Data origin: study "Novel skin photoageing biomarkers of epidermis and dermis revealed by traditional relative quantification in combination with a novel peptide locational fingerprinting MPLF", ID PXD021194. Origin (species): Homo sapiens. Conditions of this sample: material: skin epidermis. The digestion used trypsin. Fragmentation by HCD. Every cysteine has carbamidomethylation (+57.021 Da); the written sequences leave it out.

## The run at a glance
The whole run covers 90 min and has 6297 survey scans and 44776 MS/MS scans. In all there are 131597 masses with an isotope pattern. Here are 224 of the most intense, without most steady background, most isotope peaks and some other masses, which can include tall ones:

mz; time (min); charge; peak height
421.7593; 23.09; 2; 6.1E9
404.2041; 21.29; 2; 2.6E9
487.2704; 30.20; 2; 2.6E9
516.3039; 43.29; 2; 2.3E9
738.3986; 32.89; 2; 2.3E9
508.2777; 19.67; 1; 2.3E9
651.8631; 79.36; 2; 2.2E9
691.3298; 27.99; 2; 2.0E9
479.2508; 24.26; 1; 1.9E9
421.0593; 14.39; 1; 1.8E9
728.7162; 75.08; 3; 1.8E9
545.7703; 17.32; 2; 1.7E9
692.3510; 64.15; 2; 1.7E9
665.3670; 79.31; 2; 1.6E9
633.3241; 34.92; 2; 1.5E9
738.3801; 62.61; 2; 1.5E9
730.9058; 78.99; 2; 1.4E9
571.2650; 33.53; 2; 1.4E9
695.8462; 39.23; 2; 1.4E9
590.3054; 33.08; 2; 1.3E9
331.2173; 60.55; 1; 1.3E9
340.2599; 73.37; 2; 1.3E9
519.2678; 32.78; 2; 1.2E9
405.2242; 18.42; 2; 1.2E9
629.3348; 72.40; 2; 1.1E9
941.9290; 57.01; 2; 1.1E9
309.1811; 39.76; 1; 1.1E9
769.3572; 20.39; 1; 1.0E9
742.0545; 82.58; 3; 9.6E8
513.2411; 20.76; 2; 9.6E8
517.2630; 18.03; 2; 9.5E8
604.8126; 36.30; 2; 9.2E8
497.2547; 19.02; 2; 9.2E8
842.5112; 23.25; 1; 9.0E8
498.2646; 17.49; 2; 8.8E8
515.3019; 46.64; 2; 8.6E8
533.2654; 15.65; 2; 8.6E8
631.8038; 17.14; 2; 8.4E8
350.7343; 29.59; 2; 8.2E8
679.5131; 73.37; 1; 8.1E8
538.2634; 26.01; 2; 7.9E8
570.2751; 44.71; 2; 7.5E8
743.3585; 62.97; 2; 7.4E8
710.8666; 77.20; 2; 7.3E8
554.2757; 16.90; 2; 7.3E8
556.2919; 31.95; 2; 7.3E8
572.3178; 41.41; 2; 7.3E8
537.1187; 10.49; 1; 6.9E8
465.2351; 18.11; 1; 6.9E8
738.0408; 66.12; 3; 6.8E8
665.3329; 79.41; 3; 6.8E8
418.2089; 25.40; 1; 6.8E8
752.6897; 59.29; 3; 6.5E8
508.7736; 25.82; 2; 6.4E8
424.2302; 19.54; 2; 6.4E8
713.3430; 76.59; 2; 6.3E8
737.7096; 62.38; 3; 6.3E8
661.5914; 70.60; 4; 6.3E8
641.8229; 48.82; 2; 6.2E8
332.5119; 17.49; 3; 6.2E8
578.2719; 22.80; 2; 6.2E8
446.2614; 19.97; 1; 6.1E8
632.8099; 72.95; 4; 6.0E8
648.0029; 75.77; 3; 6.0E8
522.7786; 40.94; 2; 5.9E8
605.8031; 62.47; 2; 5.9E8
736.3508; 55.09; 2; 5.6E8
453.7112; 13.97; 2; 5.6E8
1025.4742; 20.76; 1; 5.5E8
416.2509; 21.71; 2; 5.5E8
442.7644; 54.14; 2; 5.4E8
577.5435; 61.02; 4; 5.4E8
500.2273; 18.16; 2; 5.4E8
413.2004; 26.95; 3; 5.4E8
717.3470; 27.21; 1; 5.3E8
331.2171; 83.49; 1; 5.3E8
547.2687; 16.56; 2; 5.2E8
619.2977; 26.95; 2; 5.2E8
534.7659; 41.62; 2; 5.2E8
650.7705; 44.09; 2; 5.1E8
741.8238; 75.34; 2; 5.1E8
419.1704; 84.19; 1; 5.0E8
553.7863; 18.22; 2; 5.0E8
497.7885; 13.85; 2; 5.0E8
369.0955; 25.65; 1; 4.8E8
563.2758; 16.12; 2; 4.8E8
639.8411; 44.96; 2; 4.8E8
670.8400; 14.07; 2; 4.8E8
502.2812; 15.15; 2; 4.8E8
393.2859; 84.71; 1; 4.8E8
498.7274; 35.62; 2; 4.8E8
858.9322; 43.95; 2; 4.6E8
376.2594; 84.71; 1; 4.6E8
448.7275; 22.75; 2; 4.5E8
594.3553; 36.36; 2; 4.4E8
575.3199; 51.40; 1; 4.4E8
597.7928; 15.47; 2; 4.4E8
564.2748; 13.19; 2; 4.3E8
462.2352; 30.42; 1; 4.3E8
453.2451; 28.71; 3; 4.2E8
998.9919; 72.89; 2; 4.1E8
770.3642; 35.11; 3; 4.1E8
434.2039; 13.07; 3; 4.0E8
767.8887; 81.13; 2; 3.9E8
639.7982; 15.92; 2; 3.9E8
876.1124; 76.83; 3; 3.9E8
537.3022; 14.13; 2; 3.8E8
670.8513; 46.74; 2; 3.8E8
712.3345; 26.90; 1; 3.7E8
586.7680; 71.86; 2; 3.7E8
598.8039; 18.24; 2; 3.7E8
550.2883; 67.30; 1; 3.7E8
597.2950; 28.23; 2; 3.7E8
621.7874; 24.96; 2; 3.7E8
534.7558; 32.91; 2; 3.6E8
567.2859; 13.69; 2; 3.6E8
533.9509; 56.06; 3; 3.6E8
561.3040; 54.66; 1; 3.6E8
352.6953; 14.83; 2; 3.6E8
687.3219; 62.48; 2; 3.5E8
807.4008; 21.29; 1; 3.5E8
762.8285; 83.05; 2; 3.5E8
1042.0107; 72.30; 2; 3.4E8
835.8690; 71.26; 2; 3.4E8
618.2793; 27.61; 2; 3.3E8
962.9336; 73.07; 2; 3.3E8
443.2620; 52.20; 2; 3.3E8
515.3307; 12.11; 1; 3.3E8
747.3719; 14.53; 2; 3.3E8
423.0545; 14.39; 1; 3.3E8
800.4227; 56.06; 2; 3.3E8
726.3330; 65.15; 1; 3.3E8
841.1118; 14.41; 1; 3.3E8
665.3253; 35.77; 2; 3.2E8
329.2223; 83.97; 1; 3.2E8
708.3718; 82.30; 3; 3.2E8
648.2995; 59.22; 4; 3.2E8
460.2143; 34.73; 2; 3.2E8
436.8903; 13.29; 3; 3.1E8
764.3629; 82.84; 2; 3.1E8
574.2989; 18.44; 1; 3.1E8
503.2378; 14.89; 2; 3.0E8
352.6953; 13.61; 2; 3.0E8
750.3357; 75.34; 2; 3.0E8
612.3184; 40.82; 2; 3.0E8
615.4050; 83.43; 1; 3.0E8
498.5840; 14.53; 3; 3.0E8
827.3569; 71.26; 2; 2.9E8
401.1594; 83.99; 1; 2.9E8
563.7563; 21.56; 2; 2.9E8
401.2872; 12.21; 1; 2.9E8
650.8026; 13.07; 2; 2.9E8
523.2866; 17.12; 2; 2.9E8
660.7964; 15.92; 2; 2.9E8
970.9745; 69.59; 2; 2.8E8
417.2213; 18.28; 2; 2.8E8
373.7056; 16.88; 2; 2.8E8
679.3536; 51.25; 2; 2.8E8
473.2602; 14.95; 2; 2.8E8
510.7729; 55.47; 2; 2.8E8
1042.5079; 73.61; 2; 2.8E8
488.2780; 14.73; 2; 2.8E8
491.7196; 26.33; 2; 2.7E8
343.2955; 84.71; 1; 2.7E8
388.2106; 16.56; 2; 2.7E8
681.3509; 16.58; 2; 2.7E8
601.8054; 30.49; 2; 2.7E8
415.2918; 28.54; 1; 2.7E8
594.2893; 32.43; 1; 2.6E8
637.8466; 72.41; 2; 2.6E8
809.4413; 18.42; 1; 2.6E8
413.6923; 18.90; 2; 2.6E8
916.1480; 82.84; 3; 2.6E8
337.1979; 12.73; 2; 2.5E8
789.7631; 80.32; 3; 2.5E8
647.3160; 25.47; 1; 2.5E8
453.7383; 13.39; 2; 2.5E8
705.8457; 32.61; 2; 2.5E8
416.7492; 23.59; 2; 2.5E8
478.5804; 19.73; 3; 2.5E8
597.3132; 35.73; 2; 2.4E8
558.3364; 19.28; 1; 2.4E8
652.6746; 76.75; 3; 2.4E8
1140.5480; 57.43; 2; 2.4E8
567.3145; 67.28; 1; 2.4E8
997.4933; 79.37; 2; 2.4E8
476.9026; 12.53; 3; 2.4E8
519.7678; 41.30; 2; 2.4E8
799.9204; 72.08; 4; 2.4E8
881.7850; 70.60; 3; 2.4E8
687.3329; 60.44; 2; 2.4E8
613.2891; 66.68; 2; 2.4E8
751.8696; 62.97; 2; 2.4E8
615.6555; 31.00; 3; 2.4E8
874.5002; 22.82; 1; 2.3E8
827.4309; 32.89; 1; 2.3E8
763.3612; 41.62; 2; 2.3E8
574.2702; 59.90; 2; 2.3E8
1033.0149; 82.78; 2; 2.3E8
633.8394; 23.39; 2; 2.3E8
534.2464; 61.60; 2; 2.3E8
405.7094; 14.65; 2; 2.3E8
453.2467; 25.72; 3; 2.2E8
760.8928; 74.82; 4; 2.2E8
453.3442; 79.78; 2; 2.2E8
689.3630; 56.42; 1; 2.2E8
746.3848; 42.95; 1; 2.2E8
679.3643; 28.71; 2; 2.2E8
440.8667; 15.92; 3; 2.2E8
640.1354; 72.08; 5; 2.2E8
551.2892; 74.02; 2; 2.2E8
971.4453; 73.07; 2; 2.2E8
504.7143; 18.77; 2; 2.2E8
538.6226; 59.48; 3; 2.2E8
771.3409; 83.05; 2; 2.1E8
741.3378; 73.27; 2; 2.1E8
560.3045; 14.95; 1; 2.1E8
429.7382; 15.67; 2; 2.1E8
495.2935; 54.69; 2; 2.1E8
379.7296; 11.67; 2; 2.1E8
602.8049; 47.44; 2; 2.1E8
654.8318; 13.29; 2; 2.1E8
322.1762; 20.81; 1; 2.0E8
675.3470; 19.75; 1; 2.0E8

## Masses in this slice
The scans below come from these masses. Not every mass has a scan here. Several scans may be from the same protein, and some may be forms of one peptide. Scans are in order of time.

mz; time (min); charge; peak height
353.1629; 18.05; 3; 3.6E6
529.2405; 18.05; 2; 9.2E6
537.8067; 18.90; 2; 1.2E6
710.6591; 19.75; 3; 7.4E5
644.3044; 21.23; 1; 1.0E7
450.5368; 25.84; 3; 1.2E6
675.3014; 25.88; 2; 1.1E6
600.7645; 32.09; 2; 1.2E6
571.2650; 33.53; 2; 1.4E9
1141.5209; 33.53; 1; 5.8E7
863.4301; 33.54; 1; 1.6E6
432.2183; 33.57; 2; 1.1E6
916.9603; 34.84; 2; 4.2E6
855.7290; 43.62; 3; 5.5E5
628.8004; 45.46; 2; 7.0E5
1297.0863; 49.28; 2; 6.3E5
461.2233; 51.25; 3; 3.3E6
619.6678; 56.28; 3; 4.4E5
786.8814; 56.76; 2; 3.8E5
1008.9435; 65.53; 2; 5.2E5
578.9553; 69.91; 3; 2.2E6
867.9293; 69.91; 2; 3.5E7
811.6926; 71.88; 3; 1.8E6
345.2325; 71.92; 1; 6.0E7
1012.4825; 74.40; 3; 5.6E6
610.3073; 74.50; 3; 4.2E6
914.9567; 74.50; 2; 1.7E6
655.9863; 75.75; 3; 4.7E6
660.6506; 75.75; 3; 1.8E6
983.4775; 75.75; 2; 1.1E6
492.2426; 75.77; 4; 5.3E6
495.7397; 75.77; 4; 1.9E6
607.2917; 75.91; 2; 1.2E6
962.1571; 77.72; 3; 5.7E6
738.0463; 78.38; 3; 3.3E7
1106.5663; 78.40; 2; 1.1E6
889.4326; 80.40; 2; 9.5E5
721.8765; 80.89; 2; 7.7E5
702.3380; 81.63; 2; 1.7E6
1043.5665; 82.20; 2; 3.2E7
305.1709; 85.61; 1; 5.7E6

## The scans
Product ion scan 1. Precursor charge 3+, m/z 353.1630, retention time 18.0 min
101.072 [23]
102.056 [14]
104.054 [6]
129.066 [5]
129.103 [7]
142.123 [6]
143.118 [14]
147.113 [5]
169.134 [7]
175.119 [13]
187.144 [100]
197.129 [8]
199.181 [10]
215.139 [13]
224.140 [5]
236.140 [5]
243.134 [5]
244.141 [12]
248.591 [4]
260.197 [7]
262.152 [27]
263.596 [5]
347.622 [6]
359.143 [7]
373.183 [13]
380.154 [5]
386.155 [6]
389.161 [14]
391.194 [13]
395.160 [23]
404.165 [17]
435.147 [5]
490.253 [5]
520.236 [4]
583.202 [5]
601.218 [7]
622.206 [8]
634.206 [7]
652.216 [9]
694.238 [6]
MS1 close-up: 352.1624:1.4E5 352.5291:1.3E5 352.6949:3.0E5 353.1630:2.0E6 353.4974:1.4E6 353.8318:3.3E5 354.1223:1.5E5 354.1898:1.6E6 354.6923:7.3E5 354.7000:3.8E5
What it could be:
* TLLEGEESR and an aluminium ion in place of three protons (+23.958 Da), position not fixed by the fragments	fairly confident
Protein: Keratin, type II cytoskeletal 1 (KRT1, P04264) (or a close relative)
Annotated peaks: 187.14 a2, 262.15 y2, 102.06 immonium E, 215.14 b2, 373.18 y3-H2O, 391.19 y3, 175.12 y1, 244.14 y2-H2O, 197.13 b2-H2O, 520.24 y4

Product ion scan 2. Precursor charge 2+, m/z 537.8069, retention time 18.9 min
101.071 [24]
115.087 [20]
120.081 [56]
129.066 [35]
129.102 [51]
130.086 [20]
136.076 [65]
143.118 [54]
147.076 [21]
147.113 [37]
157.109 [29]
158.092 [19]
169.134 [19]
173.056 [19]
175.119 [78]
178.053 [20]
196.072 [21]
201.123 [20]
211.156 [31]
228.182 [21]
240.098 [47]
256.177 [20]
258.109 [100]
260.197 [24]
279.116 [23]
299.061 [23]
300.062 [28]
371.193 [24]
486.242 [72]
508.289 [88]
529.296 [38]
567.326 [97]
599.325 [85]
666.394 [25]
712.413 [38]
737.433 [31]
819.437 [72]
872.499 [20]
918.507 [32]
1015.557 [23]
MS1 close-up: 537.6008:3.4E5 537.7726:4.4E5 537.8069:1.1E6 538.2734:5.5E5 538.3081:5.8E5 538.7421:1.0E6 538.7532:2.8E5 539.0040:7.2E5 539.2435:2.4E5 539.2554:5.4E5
What it could be:
* RVPVDVAYR	confident
Protein: Plectin (PLEC, Q15149) (or a close relative)
Annotated peaks: 567.33 b5, 508.29 y4, 175.12 y1, 819.44 y7, 136.08 immonium Y, 529.30 parent-NH3^2+, 918.51 y8, 737.43 b7, 157.11 y1-H2O, 666.39 b6, 228.18 a2, 256.18 b2, 158.09 y1-NH3

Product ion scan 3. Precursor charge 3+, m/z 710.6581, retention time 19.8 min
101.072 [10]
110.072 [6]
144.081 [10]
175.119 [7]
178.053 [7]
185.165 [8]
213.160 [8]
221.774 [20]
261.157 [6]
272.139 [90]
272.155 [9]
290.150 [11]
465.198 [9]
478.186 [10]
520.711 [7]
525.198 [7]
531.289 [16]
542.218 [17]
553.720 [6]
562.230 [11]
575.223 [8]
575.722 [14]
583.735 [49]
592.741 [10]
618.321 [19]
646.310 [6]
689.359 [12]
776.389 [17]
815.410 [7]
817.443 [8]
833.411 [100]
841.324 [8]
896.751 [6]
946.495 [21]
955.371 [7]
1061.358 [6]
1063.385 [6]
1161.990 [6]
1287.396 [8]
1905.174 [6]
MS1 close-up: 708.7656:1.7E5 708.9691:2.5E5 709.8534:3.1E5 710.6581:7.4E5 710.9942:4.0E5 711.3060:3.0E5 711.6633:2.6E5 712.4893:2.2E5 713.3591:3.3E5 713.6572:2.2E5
What it could be:
* (carb)-SSSDHHFNQTIGSASPSTAR	leaning
Protein: Desmoglein-1 (DSG1, Q02413), if the peptide is right
Annotated peaks: 833.41 y9, 583.74 b10-H2O^2+, 946.50 y10, 618.32 y6, 542.22 b9^2+, 776.39 y8, 531.29 y5, 689.36 y7, 592.74 b10^2+, 478.19 b8^2+, 101.07 immonium Q, 841.32 b7, 175.12 y1, 955.37 b8, 110.07 immonium H

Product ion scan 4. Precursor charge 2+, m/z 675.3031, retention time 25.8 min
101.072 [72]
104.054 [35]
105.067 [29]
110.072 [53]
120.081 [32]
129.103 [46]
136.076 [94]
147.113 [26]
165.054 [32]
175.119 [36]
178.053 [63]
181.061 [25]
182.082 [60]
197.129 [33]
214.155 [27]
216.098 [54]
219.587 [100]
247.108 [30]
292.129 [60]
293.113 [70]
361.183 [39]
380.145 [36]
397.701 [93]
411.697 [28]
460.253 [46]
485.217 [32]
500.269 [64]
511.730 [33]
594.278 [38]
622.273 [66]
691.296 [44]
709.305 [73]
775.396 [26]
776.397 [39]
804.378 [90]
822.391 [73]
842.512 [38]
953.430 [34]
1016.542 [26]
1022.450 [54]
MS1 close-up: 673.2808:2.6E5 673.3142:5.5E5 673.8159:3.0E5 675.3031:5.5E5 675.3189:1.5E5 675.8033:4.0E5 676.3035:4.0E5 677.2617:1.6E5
What it could be:
* AEFHHSIMSQY	confident
Protein: Desmoglein-1 (DSG1, Q02413)
Annotated peaks: 136.08 immonium Y, 804.38 b7-H2O, 709.31 b6, 822.39 b7, 101.07 immonium Q, 293.11 y2-NH3, 622.27 b5, 182.08 y1, 292.13 y2-H2O, 216.10 internal SQ, 1022.45 b9-H2O, 110.07 immonium H, 691.30 b6-H2O, 594.28 a5, 380.15 y3-NH3, 104.05 immonium M, 953.43 b8, 511.73 b9-H2O^2+, 485.22 b4, 120.08 immonium F, 411.70 b7^2+

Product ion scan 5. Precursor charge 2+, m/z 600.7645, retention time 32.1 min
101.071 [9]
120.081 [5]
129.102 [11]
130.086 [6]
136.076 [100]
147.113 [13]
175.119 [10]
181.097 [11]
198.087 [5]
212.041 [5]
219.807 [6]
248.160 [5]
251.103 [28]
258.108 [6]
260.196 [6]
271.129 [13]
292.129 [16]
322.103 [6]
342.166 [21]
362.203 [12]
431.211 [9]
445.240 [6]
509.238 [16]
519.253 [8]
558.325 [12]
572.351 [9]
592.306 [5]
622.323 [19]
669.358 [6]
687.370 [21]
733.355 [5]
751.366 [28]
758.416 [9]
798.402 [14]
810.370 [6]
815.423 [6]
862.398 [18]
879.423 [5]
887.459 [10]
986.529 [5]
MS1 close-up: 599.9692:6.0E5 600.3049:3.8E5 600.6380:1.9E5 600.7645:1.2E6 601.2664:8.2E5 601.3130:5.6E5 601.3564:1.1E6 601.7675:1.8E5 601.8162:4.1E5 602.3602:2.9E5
What it could be:
* (carb)-DYQELM(ox)NTK	fairly confident
Protein: Keratin, type II cytoskeletal 1 (KRT1, P04264) (or a close relative)
Annotated peaks: 136.08 immonium Y, 751.37 y6, 687.37 y6-CH4SO, 622.32 y5, 862.40 y7-NH3, 509.24 y4, 292.13 internal YQ, 147.11 y1, 362.20 y3, 558.33 y5-CH4SO, 129.10 y1-H2O, 101.07 immonium Q, 431.21 y7-H2O^2+, 258.11 internal QE, 815.42 y7-CH4SO, 130.09 y1-NH3, 445.24 y4-CH4SO, 322.10 b2, 733.36 y6-H2O, 248.16 y2, 879.42 y7

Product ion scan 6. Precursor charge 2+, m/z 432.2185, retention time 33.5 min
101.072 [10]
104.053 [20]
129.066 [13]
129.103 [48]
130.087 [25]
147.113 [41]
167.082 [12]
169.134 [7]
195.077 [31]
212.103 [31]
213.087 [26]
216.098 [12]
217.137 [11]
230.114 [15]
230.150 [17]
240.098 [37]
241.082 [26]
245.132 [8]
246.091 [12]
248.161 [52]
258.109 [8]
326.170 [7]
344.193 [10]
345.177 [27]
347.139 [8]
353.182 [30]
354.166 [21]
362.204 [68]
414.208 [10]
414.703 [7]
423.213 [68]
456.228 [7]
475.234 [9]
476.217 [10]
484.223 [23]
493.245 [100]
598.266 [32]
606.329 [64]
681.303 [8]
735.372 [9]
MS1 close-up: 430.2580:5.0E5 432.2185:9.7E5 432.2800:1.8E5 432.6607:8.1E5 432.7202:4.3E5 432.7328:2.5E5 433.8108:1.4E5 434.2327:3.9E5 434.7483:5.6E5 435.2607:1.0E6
Compared with scan 5, this peptide measures about 337.09 Da lighter. The peaks in common include scan 5's y1, y2 and y3.
What it could be:
* QELMNTK	confident
Protein: Keratin, type II cytoskeletal 1 (KRT1, P04264) (or a close relative)
Annotated peaks: 493.25 y4, 362.20 y3, 423.21 parent-H2O^2+, 606.33 y5, 248.16 y2, 129.10 y1-H2O, 147.11 y1, 240.10 b2-H2O, 598.27 b5-H2O, 353.18 b3-H2O, 345.18 y3-NH3, 241.08 b2-NH3, 130.09 y1-NH3, 484.22 b4-H2O, 354.17 b3-NH3, 104.05 immonium M, 230.15 y2-H2O, 230.11 a2, 216.10 internal NT, 246.09 internal MN, 217.14 internal LM-CO, 101.07 a1, 476.22 y4-NH3, 344.19 y3-H2O, 735.37 y6, 475.23 y4-H2O, 245.13 internal LM, 258.11 b2, 347.14 internal MNT

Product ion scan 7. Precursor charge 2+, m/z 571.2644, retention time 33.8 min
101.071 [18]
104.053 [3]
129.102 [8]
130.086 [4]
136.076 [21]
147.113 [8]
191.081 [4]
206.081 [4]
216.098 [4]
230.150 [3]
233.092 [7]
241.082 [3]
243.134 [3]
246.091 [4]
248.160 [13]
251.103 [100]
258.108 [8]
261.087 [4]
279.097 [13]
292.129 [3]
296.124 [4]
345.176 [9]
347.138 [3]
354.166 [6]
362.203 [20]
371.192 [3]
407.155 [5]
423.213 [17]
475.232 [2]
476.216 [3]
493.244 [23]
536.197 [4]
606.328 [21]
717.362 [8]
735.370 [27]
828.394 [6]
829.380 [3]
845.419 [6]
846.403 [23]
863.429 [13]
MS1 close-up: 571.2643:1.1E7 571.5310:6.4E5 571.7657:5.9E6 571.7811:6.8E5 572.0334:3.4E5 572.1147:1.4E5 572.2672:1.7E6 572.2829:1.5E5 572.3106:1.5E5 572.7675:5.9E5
Compared with scan 6, this peptide measures about 278.09 Da heavier. The peaks in common include scan 6's y1, y2, y3, y4, y5 and y6. Moved by the same mass: that scan's b2 to 536.20 (b4 here).
What it could be:
* DYQELMNTK	confident
Protein: Keratin, type II cytoskeletal 1 (KRT1, P04264) (or a close relative)
Annotated peaks: 251.10 a2, 735.37 y6, 493.24 y4, 846.40 y7-NH3, 606.33 y5, 136.08 immonium Y, 362.20 y3, 101.07 immonium Q, 423.21 y7-H2O^2+, 248.16 y2, 279.10 b2, 863.43 y7, 345.18 y3-NH3, 147.11 y1, 129.10 y1-H2O, 258.11 internal QE, 717.36 y6-H2O, 845.42 y7-H2O, 407.16 b3, 246.09 internal MN, 130.09 y1-NH3, 536.20 b4, 261.09 b2-H2O, 216.10 internal NT, 230.15 y2-H2O, 371.19 internal QEL, 104.05 immonium M, 243.13 internal EL, 292.13 internal YQ, 476.22 y4-NH3, 347.14 internal MNT, 475.23 y4-H2O

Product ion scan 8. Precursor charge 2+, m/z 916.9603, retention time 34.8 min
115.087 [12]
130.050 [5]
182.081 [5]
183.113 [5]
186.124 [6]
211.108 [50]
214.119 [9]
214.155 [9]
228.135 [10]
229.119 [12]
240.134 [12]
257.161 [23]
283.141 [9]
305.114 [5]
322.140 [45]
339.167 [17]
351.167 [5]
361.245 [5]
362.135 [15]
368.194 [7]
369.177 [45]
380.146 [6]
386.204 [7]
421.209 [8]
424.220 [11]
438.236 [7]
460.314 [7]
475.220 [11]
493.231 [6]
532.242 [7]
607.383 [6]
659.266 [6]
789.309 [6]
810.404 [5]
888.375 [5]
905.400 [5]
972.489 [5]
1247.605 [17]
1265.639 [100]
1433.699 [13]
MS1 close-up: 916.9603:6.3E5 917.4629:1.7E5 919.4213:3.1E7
What it could be:
* NVSVSVSTSHTTISGGGSR	tentative
Protein: Keratin, type II cytoskeletal 1 (KRT1, P04264) (or a close relative), if the peptide is right
Annotated peaks: 1247.61 y13, 1433.70 y15, 214.12 b2, 283.14 b3-H2O, 186.12 a2, 972.49 y10, 810.40 y17^2+

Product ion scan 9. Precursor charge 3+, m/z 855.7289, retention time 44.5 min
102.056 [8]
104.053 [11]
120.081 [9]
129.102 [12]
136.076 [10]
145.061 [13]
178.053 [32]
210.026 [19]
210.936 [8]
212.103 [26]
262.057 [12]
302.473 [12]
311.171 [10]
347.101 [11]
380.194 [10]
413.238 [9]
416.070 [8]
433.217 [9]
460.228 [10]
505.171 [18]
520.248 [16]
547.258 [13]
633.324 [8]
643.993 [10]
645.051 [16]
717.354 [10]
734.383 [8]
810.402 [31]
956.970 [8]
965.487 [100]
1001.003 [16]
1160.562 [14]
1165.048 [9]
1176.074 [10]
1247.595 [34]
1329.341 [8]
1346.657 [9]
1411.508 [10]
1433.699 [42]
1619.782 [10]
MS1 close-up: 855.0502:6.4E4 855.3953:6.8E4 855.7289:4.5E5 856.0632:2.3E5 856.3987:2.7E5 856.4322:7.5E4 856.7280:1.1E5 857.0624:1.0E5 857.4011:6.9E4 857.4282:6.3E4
What it could be:
* MSGECAPNVSVSVSTSHTTISGGGSR	fairly confident
Protein: Keratin, type II cytoskeletal 1 (KRT1, P04264) (or a close relative)
Annotated peaks: 965.49 y20^2+, 1433.70 y15, 1247.60 y13, 810.40 y17^2+, 212.10 internal PN, 520.25 y6, 1001.00 y21^2+, 1160.56 y12, 145.06 internal SG, 347.10 internal GEC, 104.05 immonium M, 717.35 y15^2+, 311.17 internal PNV, 1619.78 y17, 1346.66 y14, 1165.05 y24-H2O^2+, 433.22 y5, 102.06 immonium E, 633.32 y7, 734.38 y8, 956.97 y20-NH3^2+

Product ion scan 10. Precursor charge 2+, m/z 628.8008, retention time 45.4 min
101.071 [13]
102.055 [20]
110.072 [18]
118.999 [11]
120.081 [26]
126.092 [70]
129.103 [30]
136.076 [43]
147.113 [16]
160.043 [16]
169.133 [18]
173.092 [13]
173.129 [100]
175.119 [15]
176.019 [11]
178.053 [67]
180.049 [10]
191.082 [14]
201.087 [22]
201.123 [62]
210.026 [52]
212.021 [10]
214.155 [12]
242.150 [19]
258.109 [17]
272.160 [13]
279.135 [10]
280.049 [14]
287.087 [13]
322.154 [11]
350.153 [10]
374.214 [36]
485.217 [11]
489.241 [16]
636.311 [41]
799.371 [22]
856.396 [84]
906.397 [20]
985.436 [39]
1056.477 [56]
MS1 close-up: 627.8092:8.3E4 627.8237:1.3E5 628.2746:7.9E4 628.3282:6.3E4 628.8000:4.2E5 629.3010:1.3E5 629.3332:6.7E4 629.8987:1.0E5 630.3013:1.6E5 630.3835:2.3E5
What it could be:
* SLAEGYFDAAGR	confident
Protein: Glutathione S-transferase LANCL1 (LANCL1, O43813)
Annotated peaks: 173.13 a2, 856.40 y8, 201.12 b2, 1056.48 y10, 136.08 immonium Y, 636.31 y6, 985.44 y9, 374.21 y4, 120.08 immonium F, 799.37 y7, 201.09 internal AE, 102.06 immonium E, 258.11 internal AEG, 489.24 y5, 175.12 y1, 272.16 b3, 173.09 internal AE-CO

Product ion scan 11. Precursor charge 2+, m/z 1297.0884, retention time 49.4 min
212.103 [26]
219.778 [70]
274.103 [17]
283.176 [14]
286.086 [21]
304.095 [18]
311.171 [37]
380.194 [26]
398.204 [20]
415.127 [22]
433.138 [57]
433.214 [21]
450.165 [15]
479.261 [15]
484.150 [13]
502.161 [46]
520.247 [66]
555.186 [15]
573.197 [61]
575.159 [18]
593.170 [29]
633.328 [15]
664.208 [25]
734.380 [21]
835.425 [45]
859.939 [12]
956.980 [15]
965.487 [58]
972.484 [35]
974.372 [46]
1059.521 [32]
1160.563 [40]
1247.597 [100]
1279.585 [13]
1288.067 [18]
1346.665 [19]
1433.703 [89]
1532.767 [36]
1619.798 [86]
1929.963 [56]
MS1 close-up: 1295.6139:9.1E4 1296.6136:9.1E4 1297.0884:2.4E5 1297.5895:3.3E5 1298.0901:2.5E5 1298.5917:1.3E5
Relative to scan 9, this peptide measures about 28.00 Da heavier. The peaks in common include scan 9's y7, y8, y12, y13, y14, y15, y17 and y20^2+.
What it could be:
* (fo)-MSGECAPNVSVSVSTSHTTISGGGSR	leaning
* MS(fo)GECAPNVSVSVSTSHTTISGGGSR	doubtful
Positional isomers that this scan does not fully resolve.
Protein: Keratin, type II cytoskeletal 1 (KRT1, P04264) (or a close relative)
Annotated peaks for the leading candidate: 1247.60 y13, 1433.70 y15, 1619.80 y17, 520.25 y6, 965.49 y20^2+, 433.14 b4, 1929.96 y20, 974.37 b9, 835.43 y9, 1160.56 y12, 311.17 internal PNV, 1532.77 y16, 972.48 y10, 1059.52 y11, 593.17 b5, 212.10 internal PN, 664.21 b6, 415.13 b4-H2O, 286.09 b3-H2O, 433.21 y5, 734.38 y8, 398.20 internal PNVS, 1346.67 y14, 1288.07 parent-H2O^2+, 304.10 b3, 575.16 b5-H2O, 274.10 internal SGE, 633.33 y7, 956.98 y20-NH3^2+, 859.94 y18^2+

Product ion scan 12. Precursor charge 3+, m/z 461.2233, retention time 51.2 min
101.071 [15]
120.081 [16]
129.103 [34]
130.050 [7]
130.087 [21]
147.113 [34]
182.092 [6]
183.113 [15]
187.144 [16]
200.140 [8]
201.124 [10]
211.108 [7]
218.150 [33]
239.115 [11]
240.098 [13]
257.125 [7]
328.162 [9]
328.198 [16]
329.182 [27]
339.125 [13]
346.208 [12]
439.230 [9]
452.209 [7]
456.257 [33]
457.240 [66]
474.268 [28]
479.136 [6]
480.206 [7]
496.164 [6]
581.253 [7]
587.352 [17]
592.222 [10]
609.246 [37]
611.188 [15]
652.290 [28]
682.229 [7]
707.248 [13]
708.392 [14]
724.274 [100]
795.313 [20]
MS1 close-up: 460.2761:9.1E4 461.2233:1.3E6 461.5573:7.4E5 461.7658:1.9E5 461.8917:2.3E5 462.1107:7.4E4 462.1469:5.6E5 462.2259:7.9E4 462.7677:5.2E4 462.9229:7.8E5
What it could be: unidentified

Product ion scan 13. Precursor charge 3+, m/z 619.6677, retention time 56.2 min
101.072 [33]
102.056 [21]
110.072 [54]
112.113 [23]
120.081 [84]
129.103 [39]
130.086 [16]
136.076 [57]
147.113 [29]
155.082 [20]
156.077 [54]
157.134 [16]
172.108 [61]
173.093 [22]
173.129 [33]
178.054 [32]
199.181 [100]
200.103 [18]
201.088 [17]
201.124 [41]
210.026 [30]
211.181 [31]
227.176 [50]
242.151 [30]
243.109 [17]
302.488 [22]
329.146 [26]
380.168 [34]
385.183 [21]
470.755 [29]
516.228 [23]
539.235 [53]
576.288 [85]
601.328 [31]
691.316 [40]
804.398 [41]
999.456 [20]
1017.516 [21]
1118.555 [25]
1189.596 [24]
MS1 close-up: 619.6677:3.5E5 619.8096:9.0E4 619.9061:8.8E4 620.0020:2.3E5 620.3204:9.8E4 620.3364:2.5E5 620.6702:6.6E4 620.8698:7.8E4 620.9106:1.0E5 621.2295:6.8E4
What it could be:
* LLEAQIATGGVIDPVHSH	confident
Protein: Plectin (PLEC, Q15149) (or a close relative)
Annotated peaks: 199.18 a2, 576.29 y5, 156.08 y1, 110.07 immonium H, 227.18 b2, 804.40 y7, 691.32 y6, 380.17 y3, 101.07 immonium Q, 329.15 internal EAQ, 1118.56 y11, 1189.60 y12, 1017.52 y10, 102.06 immonium E, 243.11 y2

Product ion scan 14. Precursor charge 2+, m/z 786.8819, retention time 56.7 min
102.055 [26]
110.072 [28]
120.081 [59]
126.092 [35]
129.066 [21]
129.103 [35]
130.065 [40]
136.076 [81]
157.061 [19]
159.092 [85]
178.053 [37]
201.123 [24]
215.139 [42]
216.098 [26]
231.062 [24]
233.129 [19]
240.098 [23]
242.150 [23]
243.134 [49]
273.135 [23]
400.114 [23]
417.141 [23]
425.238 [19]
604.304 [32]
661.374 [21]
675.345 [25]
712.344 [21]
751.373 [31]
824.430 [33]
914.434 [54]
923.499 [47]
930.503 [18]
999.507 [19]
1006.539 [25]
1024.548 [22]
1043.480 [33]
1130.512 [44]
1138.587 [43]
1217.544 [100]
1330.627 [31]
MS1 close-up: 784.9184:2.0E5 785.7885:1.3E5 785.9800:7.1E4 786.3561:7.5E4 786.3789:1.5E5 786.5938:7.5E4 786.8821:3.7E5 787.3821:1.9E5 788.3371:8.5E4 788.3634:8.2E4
What it could be:
* ELISSEYFTAEQR	confident
Protein: Plectin (PLEC, Q15149)
Annotated peaks: 1217.54 y10, 136.08 immonium Y, 120.08 immonium F, 914.43 y7, 243.13 b2, 1130.51 y9, 215.14 a2, 1043.48 y8, 604.30 y5, 751.37 y6, 1330.63 y11, 102.06 a1, 201.12 internal IS, 425.24 b4-H2O

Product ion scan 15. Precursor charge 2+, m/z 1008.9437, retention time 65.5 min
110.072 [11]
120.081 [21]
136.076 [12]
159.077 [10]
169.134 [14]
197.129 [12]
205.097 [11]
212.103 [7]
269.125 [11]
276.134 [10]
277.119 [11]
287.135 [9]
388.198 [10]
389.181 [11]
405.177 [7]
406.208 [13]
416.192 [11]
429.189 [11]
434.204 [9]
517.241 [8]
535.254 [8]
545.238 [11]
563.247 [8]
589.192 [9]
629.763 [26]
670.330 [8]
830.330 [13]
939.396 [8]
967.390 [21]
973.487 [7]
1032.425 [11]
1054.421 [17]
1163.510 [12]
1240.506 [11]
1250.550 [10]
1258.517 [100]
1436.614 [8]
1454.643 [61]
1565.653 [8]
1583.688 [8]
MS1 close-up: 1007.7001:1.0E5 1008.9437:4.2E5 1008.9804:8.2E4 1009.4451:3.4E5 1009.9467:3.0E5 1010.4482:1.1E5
What it could be:
* SAAGFEPVPECSDGAIHSW	confident
Protein: Desmoglein-1 (DSG1, Q02413)
Annotated peaks: 1258.52 y11, 1454.64 y13, 629.76 y11^2+, 120.08 immonium F, 169.13 internal PV-CO, 406.21 a5, 197.13 internal PV, 269.13 b4-H2O, 110.07 immonium H, 205.10 y1, 1240.51 y11-H2O, 1032.43 y9, 545.24 b6-H2O, 429.19 y3, 277.12 internal FE, 416.19 b5-H2O, 159.08 b2, 276.13 internal AGF, 287.14 b4, 434.20 b5, 589.19 internal PECSD, 563.25 b6, 670.33 y6, 535.25 a6, 1583.69 y14, 405.18 internal AGFE, 212.10 b3-H2O

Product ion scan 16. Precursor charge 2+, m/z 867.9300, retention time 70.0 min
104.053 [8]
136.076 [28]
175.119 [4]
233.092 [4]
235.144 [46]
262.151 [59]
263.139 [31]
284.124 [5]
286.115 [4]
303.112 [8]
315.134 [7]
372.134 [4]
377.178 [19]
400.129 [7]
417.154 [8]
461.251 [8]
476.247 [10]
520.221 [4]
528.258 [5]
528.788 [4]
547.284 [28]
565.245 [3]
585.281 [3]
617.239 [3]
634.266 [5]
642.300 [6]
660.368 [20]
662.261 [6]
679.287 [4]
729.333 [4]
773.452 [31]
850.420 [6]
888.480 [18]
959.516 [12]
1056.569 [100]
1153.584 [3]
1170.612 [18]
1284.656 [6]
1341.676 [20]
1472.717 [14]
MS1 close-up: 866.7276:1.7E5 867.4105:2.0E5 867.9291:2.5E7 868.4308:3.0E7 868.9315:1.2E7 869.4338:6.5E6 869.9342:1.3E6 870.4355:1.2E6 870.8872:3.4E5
What it could be:
* YVMGNNPADLLAVDSR	confident
Protein: Desmoglein-1 (DSG1, Q02413)
Annotated peaks: 1056.57 y10, 262.15 y2, 235.14 a2, 263.14 b2, 773.45 y7, 547.28 y5, 136.08 immonium Y, 1341.68 y13, 660.37 y6, 377.18 y3, 888.48 y8, 1170.61 y11, 1472.72 y14, 959.52 y9, 476.25 y4, 417.15 internal MGNN, 303.11 internal MGN, 104.05 immonium M, 1284.66 y12, 662.26 b6-NH3, 284.12 internal PAD, 175.12 y1, 286.12 internal GNN, 679.29 b6, 528.79 y10^2+, 565.25 b5, 1153.58 y11-NH3

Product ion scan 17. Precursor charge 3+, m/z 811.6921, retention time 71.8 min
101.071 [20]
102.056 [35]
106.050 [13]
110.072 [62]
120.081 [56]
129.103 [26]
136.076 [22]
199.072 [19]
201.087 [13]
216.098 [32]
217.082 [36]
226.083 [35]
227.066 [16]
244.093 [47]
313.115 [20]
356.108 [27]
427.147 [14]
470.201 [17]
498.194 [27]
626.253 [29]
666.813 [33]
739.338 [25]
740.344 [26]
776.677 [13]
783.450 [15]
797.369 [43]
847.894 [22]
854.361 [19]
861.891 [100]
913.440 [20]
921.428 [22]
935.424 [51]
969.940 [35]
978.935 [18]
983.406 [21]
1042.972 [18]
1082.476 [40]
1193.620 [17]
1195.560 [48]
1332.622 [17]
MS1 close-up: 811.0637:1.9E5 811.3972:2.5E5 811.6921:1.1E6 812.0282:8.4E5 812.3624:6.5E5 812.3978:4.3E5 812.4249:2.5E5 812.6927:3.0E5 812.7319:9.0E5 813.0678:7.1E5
What it could be:
* SDSAHQIDEVLHFNEFSQNES	confident
Protein: Serpin B12 (SERPINB12, Q96P63)
Annotated peaks: 861.89 b15^2+, 110.07 immonium H, 120.08 immonium F, 935.42 b16^2+, 1195.56 b11, 244.09 internal NE, 797.37 b14^2+, 1082.48 b10, 217.08 y2-H2O, 969.94 b17-H2O^2+, 226.08 internal NE-H2O, 102.06 immonium E, 666.81 b12^2+, 216.10 internal SQ, 626.25 b6, 498.19 b5, 740.34 b13^2+, 739.34 b7, 983.41 b9, 101.07 immonium Q, 854.36 b8, 978.94 b17^2+, 1042.97 b18^2+, 470.20 a5, 1332.62 b12, 106.05 y1

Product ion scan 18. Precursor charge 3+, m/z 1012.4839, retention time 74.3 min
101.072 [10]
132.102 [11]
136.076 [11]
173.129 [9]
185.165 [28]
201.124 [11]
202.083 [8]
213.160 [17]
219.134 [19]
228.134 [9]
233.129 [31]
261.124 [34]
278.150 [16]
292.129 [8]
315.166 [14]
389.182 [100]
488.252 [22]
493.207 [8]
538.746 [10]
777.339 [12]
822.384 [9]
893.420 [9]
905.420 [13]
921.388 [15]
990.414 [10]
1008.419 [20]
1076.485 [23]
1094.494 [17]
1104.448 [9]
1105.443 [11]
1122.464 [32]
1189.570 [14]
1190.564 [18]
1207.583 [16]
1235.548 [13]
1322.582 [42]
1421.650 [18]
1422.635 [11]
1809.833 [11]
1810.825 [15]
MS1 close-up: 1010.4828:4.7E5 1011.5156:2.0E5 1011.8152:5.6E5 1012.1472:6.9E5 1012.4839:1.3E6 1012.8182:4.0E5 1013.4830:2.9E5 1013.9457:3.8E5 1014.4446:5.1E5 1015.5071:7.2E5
What it could be: unassigned

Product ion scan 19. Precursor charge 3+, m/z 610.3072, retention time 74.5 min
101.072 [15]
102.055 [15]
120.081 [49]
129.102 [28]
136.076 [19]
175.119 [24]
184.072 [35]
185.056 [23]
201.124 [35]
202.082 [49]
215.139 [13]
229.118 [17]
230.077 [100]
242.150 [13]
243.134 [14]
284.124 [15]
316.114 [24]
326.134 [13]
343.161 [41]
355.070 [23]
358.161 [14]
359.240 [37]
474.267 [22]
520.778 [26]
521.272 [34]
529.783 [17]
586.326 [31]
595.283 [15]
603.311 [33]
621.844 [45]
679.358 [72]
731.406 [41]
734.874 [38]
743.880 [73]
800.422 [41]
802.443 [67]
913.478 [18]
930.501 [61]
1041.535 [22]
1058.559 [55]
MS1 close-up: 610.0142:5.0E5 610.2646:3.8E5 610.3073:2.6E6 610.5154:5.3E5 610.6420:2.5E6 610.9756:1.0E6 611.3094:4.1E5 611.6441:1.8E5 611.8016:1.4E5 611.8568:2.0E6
What it could be:
* NDLEDALQQAKEDLAR	confident
Protein: Keratin, type II cytoskeletal 1 (KRT1, P04264) (or a close relative)
Annotated peaks: 230.08 b2, 743.88 y13^2+, 679.36 y12^2+, 802.44 y7, 930.50 y8, 1058.56 y9, 202.08 a2, 621.84 y11^2+, 800.42 y14^2+, 731.41 y6, 343.16 b3, 734.87 y13-H2O^2+, 359.24 y3, 201.12 internal DL-CO, 521.27 y9-NH3^2+, 603.31 y5, 586.33 y10^2+, 520.78 y9-H2O^2+, 316.11 internal EDA, 175.12 y1, 474.27 y4, 1041.54 y9-NH3, 913.48 y8-NH3, 529.78 y9^2+, 229.12 internal DL, 101.07 immonium Q, 102.06 immonium E, 358.16 internal DLE, 243.13 internal LE, 326.13 b3-NH3, 215.14 internal LE-CO, 242.15 internal LQ

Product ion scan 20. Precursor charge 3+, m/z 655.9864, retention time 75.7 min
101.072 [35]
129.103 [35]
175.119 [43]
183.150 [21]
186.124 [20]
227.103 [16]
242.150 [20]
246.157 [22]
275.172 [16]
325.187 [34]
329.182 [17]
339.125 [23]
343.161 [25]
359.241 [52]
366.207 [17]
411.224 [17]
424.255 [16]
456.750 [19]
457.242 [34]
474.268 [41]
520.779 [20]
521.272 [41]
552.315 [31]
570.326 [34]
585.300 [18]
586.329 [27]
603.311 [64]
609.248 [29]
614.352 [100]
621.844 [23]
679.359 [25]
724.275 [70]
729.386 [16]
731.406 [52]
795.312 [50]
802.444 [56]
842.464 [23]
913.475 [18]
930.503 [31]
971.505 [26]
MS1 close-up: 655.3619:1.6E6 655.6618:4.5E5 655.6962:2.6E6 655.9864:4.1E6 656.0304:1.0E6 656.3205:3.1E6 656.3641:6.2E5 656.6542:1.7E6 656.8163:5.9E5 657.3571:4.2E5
Relative to scan 19, this peptide measures about 137.04 Da heavier. Shared peaks include that scan's y4, y5, y6, y7, y8, y10^2+, y11^2+ and y12^2+.
What it could be:
* LNDLEDALQQAKEDLAR with an aluminium ion in place of three protons (+23.958 Da) (unlocalised)	fairly confident
Protein: Keratin, type II cytoskeletal 1 (KRT1, P04264) (or a close relative)
Annotated peaks: 724.28 b6, 603.31 y5, 802.44 y7, 731.41 y6, 359.24 y3, 795.31 b7, 175.12 y1, 521.27 y9-NH3^2+, 474.27 y4, 101.07 immonium Q, 457.24 y4-NH3, 930.50 y8, 609.25 b5, 586.33 y10^2+, 343.16 b3, 679.36 y12^2+, 621.84 y11^2+, 246.16 y2, 520.78 y9-H2O^2+, 242.15 internal LQ, 456.75 y8-H2O^2+, 585.30 y5-H2O, 913.48 y8-NH3, 366.21 y6^2+, 329.18 internal AKE

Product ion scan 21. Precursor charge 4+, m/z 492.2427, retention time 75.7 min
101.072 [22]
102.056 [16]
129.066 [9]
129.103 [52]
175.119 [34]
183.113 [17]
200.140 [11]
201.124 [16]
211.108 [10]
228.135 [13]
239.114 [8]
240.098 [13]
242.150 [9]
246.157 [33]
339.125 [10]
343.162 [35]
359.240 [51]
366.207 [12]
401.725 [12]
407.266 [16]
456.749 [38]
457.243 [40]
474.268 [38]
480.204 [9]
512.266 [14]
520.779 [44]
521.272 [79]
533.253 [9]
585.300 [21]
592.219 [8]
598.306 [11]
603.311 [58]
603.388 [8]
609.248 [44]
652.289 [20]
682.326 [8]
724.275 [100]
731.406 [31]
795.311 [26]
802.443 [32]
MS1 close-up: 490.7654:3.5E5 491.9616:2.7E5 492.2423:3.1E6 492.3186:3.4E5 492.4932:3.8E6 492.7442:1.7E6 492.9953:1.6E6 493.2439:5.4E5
The same neutral mass as scan 20, at another charge and at about the same time. The peaks in common include scan 20's y1, y2, y3, y4, y5, y6, y6^2+ and y7.
What it could be:
* LNDLEDALQQAKEDLAR with an aluminium ion in place of three protons (+23.958 Da); the site is not settled	fairly confident
Protein: Keratin, type II cytoskeletal 1 (KRT1, P04264) (or a close relative)
Annotated peaks: 724.28 b6, 521.27 y9-NH3^2+, 603.31 y5, 359.24 y3, 520.78 y9-H2O^2+, 609.25 b5, 457.24 y4-NH3, 474.27 y4, 456.75 y8-H2O^2+, 343.16 b3, 175.12 y1, 246.16 y2, 802.44 y7, 731.41 y6, 795.31 b7, 101.07 immonium Q, 585.30 y5-H2O, 102.06 immonium E, 228.14 b2, 366.21 y6^2+, 401.73 y7^2+, 200.14 a2, 211.11 b2-NH3, 242.15 internal LQ, 592.22 b5-NH3, 682.33 b12^2+

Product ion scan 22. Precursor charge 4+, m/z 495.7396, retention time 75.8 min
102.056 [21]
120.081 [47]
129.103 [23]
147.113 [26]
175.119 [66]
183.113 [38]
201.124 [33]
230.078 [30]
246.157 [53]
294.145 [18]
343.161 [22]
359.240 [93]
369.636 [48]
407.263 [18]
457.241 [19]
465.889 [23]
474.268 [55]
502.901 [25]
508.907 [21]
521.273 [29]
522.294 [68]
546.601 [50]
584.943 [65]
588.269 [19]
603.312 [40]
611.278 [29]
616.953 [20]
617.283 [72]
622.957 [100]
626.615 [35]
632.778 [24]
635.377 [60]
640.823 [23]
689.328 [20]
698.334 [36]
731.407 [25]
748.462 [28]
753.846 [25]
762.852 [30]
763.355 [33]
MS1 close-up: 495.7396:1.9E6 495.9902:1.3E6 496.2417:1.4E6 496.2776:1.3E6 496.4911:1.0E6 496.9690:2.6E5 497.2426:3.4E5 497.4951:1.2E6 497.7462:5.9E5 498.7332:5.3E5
Against scan 21, this peptide measures about 13.99 Da heavier. Recurring here: that scan's b3, y1, y2, y3, y4, y5 and y6. Shifted by that mass, divided by the ion's charge: that scan's b12^2+ to 689.33.
What it could be:
* LNDLEDALQQAKEDLAR and a calcium ion in place of two protons (+37.947 Da), position not fixed by the fragments	fairly confident
Protein: Keratin, type II cytoskeletal 1 (KRT1, P04264) (or a close relative)
Annotated peaks: 622.96 y16^3+, 359.24 y3, 175.12 y1, 584.94 y15^3+, 474.27 y4, 246.16 y2, 546.60 y14^3+, 603.31 y5, 698.33 y12^2+, 763.36 y13^2+ isotope, 230.08 internal ND, 762.85 y13^2+, 521.27 y9-NH3^2+, 753.85 b13^2+, 731.41 y6, 465.89 y12^3+, 343.16 b3, 102.06 immonium E, 508.91 y13^3+, 689.33 b12^2+, 457.24 y4-NH3

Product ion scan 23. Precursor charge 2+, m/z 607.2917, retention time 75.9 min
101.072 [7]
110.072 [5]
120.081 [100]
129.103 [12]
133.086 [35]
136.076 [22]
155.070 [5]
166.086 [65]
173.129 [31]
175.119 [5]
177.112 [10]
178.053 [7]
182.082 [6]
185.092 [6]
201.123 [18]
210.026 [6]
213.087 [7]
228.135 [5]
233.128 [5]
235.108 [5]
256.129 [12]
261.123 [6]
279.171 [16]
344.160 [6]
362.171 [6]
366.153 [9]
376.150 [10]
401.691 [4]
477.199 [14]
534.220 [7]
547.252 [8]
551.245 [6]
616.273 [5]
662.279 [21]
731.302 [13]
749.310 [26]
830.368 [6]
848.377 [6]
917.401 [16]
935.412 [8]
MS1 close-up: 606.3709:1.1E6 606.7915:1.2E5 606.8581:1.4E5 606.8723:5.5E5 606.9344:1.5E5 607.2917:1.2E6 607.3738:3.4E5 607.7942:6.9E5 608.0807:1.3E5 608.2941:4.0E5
What it could be:
* DPYTGQSVSLF	confident
Protein: Plectin (PLEC, Q15149)
Annotated peaks: 120.08 immonium F, 166.09 y1, 173.13 internal SL-CO, 749.31 b7, 136.08 immonium Y, 662.28 b6, 201.12 internal SL, 279.17 y2, 917.40 b9-H2O, 477.20 b4, 731.30 b7-H2O, 376.15 b3, 935.41 b9, 547.25 internal PYTGQ, 534.22 b5, 213.09 b2, 101.07 immonium Q, 261.12 internal PY, 848.38 b8, 185.09 a2, 830.37 b8-H2O, 362.17 internal PYT, 344.16 internal PYT-H2O, 233.13 internal PY-CO

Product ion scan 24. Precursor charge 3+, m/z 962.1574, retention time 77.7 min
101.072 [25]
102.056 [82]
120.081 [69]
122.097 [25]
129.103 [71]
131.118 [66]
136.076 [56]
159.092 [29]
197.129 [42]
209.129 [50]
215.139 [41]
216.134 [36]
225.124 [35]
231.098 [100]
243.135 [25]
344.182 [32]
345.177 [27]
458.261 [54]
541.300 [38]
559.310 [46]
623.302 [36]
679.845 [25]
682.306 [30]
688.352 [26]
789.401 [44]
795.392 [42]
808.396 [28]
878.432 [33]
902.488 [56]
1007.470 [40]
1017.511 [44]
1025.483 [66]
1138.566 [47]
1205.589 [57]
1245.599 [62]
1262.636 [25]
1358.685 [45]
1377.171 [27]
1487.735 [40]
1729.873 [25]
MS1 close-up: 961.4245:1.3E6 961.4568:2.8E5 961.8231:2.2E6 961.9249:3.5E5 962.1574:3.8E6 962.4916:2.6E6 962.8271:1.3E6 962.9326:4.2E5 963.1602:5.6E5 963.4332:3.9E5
What it could be:
* VSEIQGMLQELIGTTM(ox)FSTLENNAIK as its M+1 isotope	tentative
* VSEIQGM(ox)LQELIGTTMFSTLENNAIK as its M+1 isotope	doubtful
Positional isomers that this scan does not fully resolve.
Protein: Protein FAM186A (FAM186A, A6NE01), if the peptide is right
Annotated peaks for the leading candidate: 102.06 immonium E, 129.10 y1-H2O, 120.08 immonium F, 902.49 y8, 559.31 y5, 688.35 y6, 1729.87 b16-H2O, 101.07 immonium Q

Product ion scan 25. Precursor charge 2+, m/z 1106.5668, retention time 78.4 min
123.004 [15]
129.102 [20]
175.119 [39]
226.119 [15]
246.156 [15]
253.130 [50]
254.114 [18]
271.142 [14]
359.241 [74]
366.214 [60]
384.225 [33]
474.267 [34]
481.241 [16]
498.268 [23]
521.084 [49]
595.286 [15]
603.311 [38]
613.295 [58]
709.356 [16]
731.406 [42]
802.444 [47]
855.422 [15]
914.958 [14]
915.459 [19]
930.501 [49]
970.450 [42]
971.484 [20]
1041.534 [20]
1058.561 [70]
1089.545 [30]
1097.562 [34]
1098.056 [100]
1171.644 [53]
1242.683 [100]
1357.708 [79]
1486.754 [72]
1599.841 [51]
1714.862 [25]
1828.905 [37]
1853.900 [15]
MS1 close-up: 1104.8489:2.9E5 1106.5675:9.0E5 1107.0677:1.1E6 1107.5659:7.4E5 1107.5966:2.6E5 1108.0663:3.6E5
Relative to scan 19, the neutral mass is about 383.22 Da heavier. Shared peaks include that scan's y1, y3, y4, y5, y6, y7, y8 and y9. Moved by the same mass: scan 19's b2 to 613.30 (b5 here).
What it could be:
* (fo)-NKLNDLEDALQQAKEDLAR	fairly confident
* NK(fo)LNDLEDALQQAKEDLAR	doubtful
Positional isomers that this scan does not fully resolve.
Protein: Keratin, type II cytoskeletal 1 (KRT1, P04264) (or a close relative)
Annotated peaks for the leading candidate: 1242.68 y11, 1098.06 parent-NH3^2+, 1357.71 y12, 359.24 y3, 1486.75 y13, 1058.56 y9, 366.21 b3-H2O, 613.30 b5, 1171.64 y10, 1599.84 y14, 253.13 b2-H2O, 930.50 y8, 802.44 y7, 731.41 y6, 970.45 b8, 175.12 y1, 603.31 y5, 1828.91 y16, 1097.56 parent-H2O^2+, 474.27 y4, 384.23 b3, 1714.86 y15, 498.27 b4, 1041.53 y9-NH3, 915.46 y16^2+ isotope, 254.11 b2-NH3, 481.24 b4-NH3, 709.36 b6-NH3, 855.42 b7, 246.16 y2, 1853.90 b16, 595.29 b5-H2O, 271.14 b2, 914.96 y16^2+

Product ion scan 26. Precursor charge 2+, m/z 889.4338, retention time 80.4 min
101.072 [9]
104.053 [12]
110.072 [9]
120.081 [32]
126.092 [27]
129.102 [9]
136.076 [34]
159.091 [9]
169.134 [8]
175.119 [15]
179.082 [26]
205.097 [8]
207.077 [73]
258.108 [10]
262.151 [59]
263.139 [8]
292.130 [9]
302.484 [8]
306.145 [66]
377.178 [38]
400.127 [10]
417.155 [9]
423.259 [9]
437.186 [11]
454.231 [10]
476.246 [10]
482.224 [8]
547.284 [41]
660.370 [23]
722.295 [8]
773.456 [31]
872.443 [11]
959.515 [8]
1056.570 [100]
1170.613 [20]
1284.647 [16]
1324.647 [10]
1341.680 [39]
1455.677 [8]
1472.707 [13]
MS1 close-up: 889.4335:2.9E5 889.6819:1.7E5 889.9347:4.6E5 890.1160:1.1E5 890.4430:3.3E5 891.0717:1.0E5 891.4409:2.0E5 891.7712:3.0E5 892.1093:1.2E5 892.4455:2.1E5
Against scan 16, the neutral mass is about 43.01 Da heavier. Shared peaks include that scan's y6, y7, y9, y10, y11, y12, y13 and y14. Shifted by that mass: scan 16's b2 to 306.15, b6 to 722.30.
What it could be:
* (carb)-YVMGNNPADLLAVDSR	fairly confident
Protein: Desmoglein-1 (DSG1, Q02413)
Annotated peaks: 1056.57 y10, 207.08 b1, 306.15 b2, 262.15 y2, 547.28 y5, 1341.68 y13, 377.18 y3, 136.08 immonium Y, 773.46 y7, 179.08 a1, 660.37 y6, 1170.61 y11, 1284.65 y12, 175.12 y1, 1472.71 y14, 104.05 immonium M, 437.19 b3, 1324.65 y13-NH3, 476.25 y4, 417.16 internal MGNN, 722.30 b6, 959.52 y9

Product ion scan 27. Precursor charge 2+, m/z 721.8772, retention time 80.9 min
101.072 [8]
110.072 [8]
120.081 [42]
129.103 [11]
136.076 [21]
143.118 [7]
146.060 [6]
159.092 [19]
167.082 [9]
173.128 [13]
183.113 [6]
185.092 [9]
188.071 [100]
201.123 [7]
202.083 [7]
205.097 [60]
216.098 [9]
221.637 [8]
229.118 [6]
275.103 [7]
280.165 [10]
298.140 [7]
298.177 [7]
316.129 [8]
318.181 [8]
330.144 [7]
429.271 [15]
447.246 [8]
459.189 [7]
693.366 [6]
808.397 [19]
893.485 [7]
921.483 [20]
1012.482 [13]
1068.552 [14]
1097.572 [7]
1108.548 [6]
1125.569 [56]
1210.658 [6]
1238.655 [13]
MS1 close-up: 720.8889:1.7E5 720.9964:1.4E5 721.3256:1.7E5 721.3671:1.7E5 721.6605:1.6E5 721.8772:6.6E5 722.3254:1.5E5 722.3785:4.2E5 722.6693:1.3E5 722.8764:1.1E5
What it could be:
* LSGLHGQDLFGIW	confident
Protein: Prostatic acid phosphatase (ACP3, P15309)
Annotated peaks: 205.10 y1, 1125.57 b11, 120.08 immonium F, 921.48 b9, 159.09 immonium W, 808.40 b8, 1068.55 b10, 1238.66 b12, 173.13 a2, 101.07 immonium Q, 318.18 y2, 110.07 immonium H, 201.12 b2, 893.49 a9, 1097.57 a11, 693.37 b7, 183.11 b2-H2O, 1210.66 a12, 1108.55 b11-NH3, 229.12 internal DL

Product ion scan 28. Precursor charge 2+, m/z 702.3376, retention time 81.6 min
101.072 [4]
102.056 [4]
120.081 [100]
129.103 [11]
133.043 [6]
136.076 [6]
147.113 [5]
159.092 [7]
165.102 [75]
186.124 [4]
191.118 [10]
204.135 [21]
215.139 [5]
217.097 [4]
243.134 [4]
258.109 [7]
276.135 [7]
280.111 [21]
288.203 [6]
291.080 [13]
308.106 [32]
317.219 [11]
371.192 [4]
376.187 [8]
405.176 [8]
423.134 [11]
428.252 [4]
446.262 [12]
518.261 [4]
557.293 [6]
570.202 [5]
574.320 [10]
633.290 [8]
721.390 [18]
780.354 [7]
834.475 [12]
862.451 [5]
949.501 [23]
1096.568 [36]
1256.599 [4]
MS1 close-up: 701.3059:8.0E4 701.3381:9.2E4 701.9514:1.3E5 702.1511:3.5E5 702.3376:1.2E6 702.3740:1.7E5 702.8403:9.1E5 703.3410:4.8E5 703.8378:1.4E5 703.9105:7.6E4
What it could be:
* FCFDLFQEIGK	confident
Protein: Serpin B12 (SERPINB12, Q96P63)
Annotated peaks: 120.08 immonium F, 1096.57 y9, 308.11 b2, 949.50 y8, 280.11 a2, 204.14 y2, 721.39 y6, 446.26 y4, 834.48 y7, 317.22 y3, 129.10 y1-H2O, 423.13 internal CFD, 574.32 y5, 405.18 internal FQE, 376.19 internal FDL, 258.11 internal QE, 276.14 internal FQ, 133.04 immonium C(cam), 557.29 y5-NH3, 147.11 y1, 215.14 internal EI-CO, 570.20 b4, 518.26 internal LFQE, 186.12 y2-H2O, 1256.60 y10, 371.19 internal QEI, 101.07 immonium Q, 102.06 immonium E, 243.13 internal EI, 428.25 y4-H2O

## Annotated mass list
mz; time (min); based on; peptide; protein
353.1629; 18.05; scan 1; TLLEGEESR, carrying an aluminium ion in place of three protons (+23.958 Da) at an undetermined site; KRT1 (or a close relative)
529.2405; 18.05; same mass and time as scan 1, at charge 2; TLLEGEESR plus an aluminium ion in place of three protons (+23.958 Da), site not determined; KRT1 (or a close relative)
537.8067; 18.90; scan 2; RVPVDVAYR; PLEC (or a close relative)
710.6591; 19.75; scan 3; (carb)-SSSDHHFNQTIGSASPSTAR (uncertain); DSG1, if the peptide is right
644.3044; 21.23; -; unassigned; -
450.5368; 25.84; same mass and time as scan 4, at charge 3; AEFHHSIMSQY; DSG1
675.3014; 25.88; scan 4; AEFHHSIMSQY; DSG1
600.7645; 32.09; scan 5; (carb)-DYQELM(ox)NTK; KRT1 (or a close relative)
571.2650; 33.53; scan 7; DYQELMNTK; KRT1 (or a close relative)
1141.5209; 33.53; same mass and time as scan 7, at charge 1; DYQELMNTK; KRT1 (or a close relative)
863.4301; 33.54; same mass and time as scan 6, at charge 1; QELMNTK; KRT1 (or a close relative)
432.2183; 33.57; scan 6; QELMNTK; KRT1 (or a close relative)
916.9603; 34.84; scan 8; NVSVSVSTSHTTISGGGSR (uncertain); KRT1 (or a close relative), if the peptide is right
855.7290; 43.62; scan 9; MSGECAPNVSVSVSTSHTTISGGGSR; KRT1 (or a close relative)
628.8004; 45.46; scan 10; SLAEGYFDAAGR; LANCL1
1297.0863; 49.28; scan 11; (fo)-MSGECAPNVSVSVSTSHTTISGGGSR (site uncertain); KRT1 (or a close relative)
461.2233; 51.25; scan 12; unassigned; -
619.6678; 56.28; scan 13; LLEAQIATGGVIDPVHSH; PLEC (or a close relative)
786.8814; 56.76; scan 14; ELISSEYFTAEQR; PLEC
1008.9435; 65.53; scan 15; SAAGFEPVPECSDGAIHSW; DSG1
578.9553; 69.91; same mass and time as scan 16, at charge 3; YVMGNNPADLLAVDSR; DSG1
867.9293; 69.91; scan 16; YVMGNNPADLLAVDSR; DSG1
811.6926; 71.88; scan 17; SDSAHQIDEVLHFNEFSQNES; SERPINB12
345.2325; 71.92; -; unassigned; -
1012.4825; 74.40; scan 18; unassigned; -
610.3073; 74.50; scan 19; NDLEDALQQAKEDLAR; KRT1 (or a close relative)
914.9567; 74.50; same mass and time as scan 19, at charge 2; NDLEDALQQAKEDLAR; KRT1 (or a close relative)
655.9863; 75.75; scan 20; LNDLEDALQQAKEDLAR with an aluminium ion in place of three protons (+23.958 Da) (unlocalised); KRT1 (or a close relative)
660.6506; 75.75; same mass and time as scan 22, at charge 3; LNDLEDALQQAKEDLAR with a calcium ion in place of two protons (+37.947 Da) (unlocalised); KRT1 (or a close relative)
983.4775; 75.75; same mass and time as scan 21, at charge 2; LNDLEDALQQAKEDLAR with an aluminium ion in place of three protons (+23.958 Da) (unlocalised); KRT1 (or a close relative)
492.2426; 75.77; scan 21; LNDLEDALQQAKEDLAR and an aluminium ion in place of three protons (+23.958 Da), position not fixed by the fragments; KRT1 (or a close relative)
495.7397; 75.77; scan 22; LNDLEDALQQAKEDLAR with a calcium ion in place of two protons (+37.947 Da); the site is not settled; KRT1 (or a close relative)
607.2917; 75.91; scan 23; DPYTGQSVSLF; PLEC
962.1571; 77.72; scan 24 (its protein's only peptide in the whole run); VSEIQGMLQELIGTTM(ox)FSTLENNAIK as its M+1 isotope (only a guess); FAM186A, if the peptide is right (rests on one peptide)
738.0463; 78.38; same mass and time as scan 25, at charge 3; (fo)-NKLNDLEDALQQAKEDLAR (site uncertain); KRT1 (or a close relative)
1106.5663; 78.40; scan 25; (fo)-NKLNDLEDALQQAKEDLAR (site uncertain); KRT1 (or a close relative)
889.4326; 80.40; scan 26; (carb)-YVMGNNPADLLAVDSR; DSG1
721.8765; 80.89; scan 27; LSGLHGQDLFGIW; ACP3
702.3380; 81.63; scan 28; FCFDLFQEIGK; SERPINB12
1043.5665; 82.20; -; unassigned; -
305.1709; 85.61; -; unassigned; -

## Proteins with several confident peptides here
- Scans 1, 5, 6, 7, 9, 11, 19, 20, 21, 22 and 25: 7 peptides of Keratin, type II cytoskeletal 1 (KRT1, P04264). These scans cover residues 442-460, 464-472 and 484-518 of its 644 residues. 1 of the peptides could also come from a close relative. Scan 8 may belong here too.
- Scans 2, 13, 14 and 23: 4 peptides of Plectin (PLEC, Q15149). These scans cover residues 2942-2968, 3244-3254 and 3392-3404 of its 4684 residues. 2 of the peptides could also come from a close relative.
- Scans 4, 15, 16 and 26: 3 peptides of Desmoglein-1 (DSG1, Q02413). These scans cover residues 355-365, 423-438 and 579-597 of its 1049 residues. Scan 3 may belong here too.
- Scans 17 and 28: 2 peptides of Serpin B12 (SERPINB12, Q96P63). These scans cover residues 11-21 and 48-68 of its 405 residues.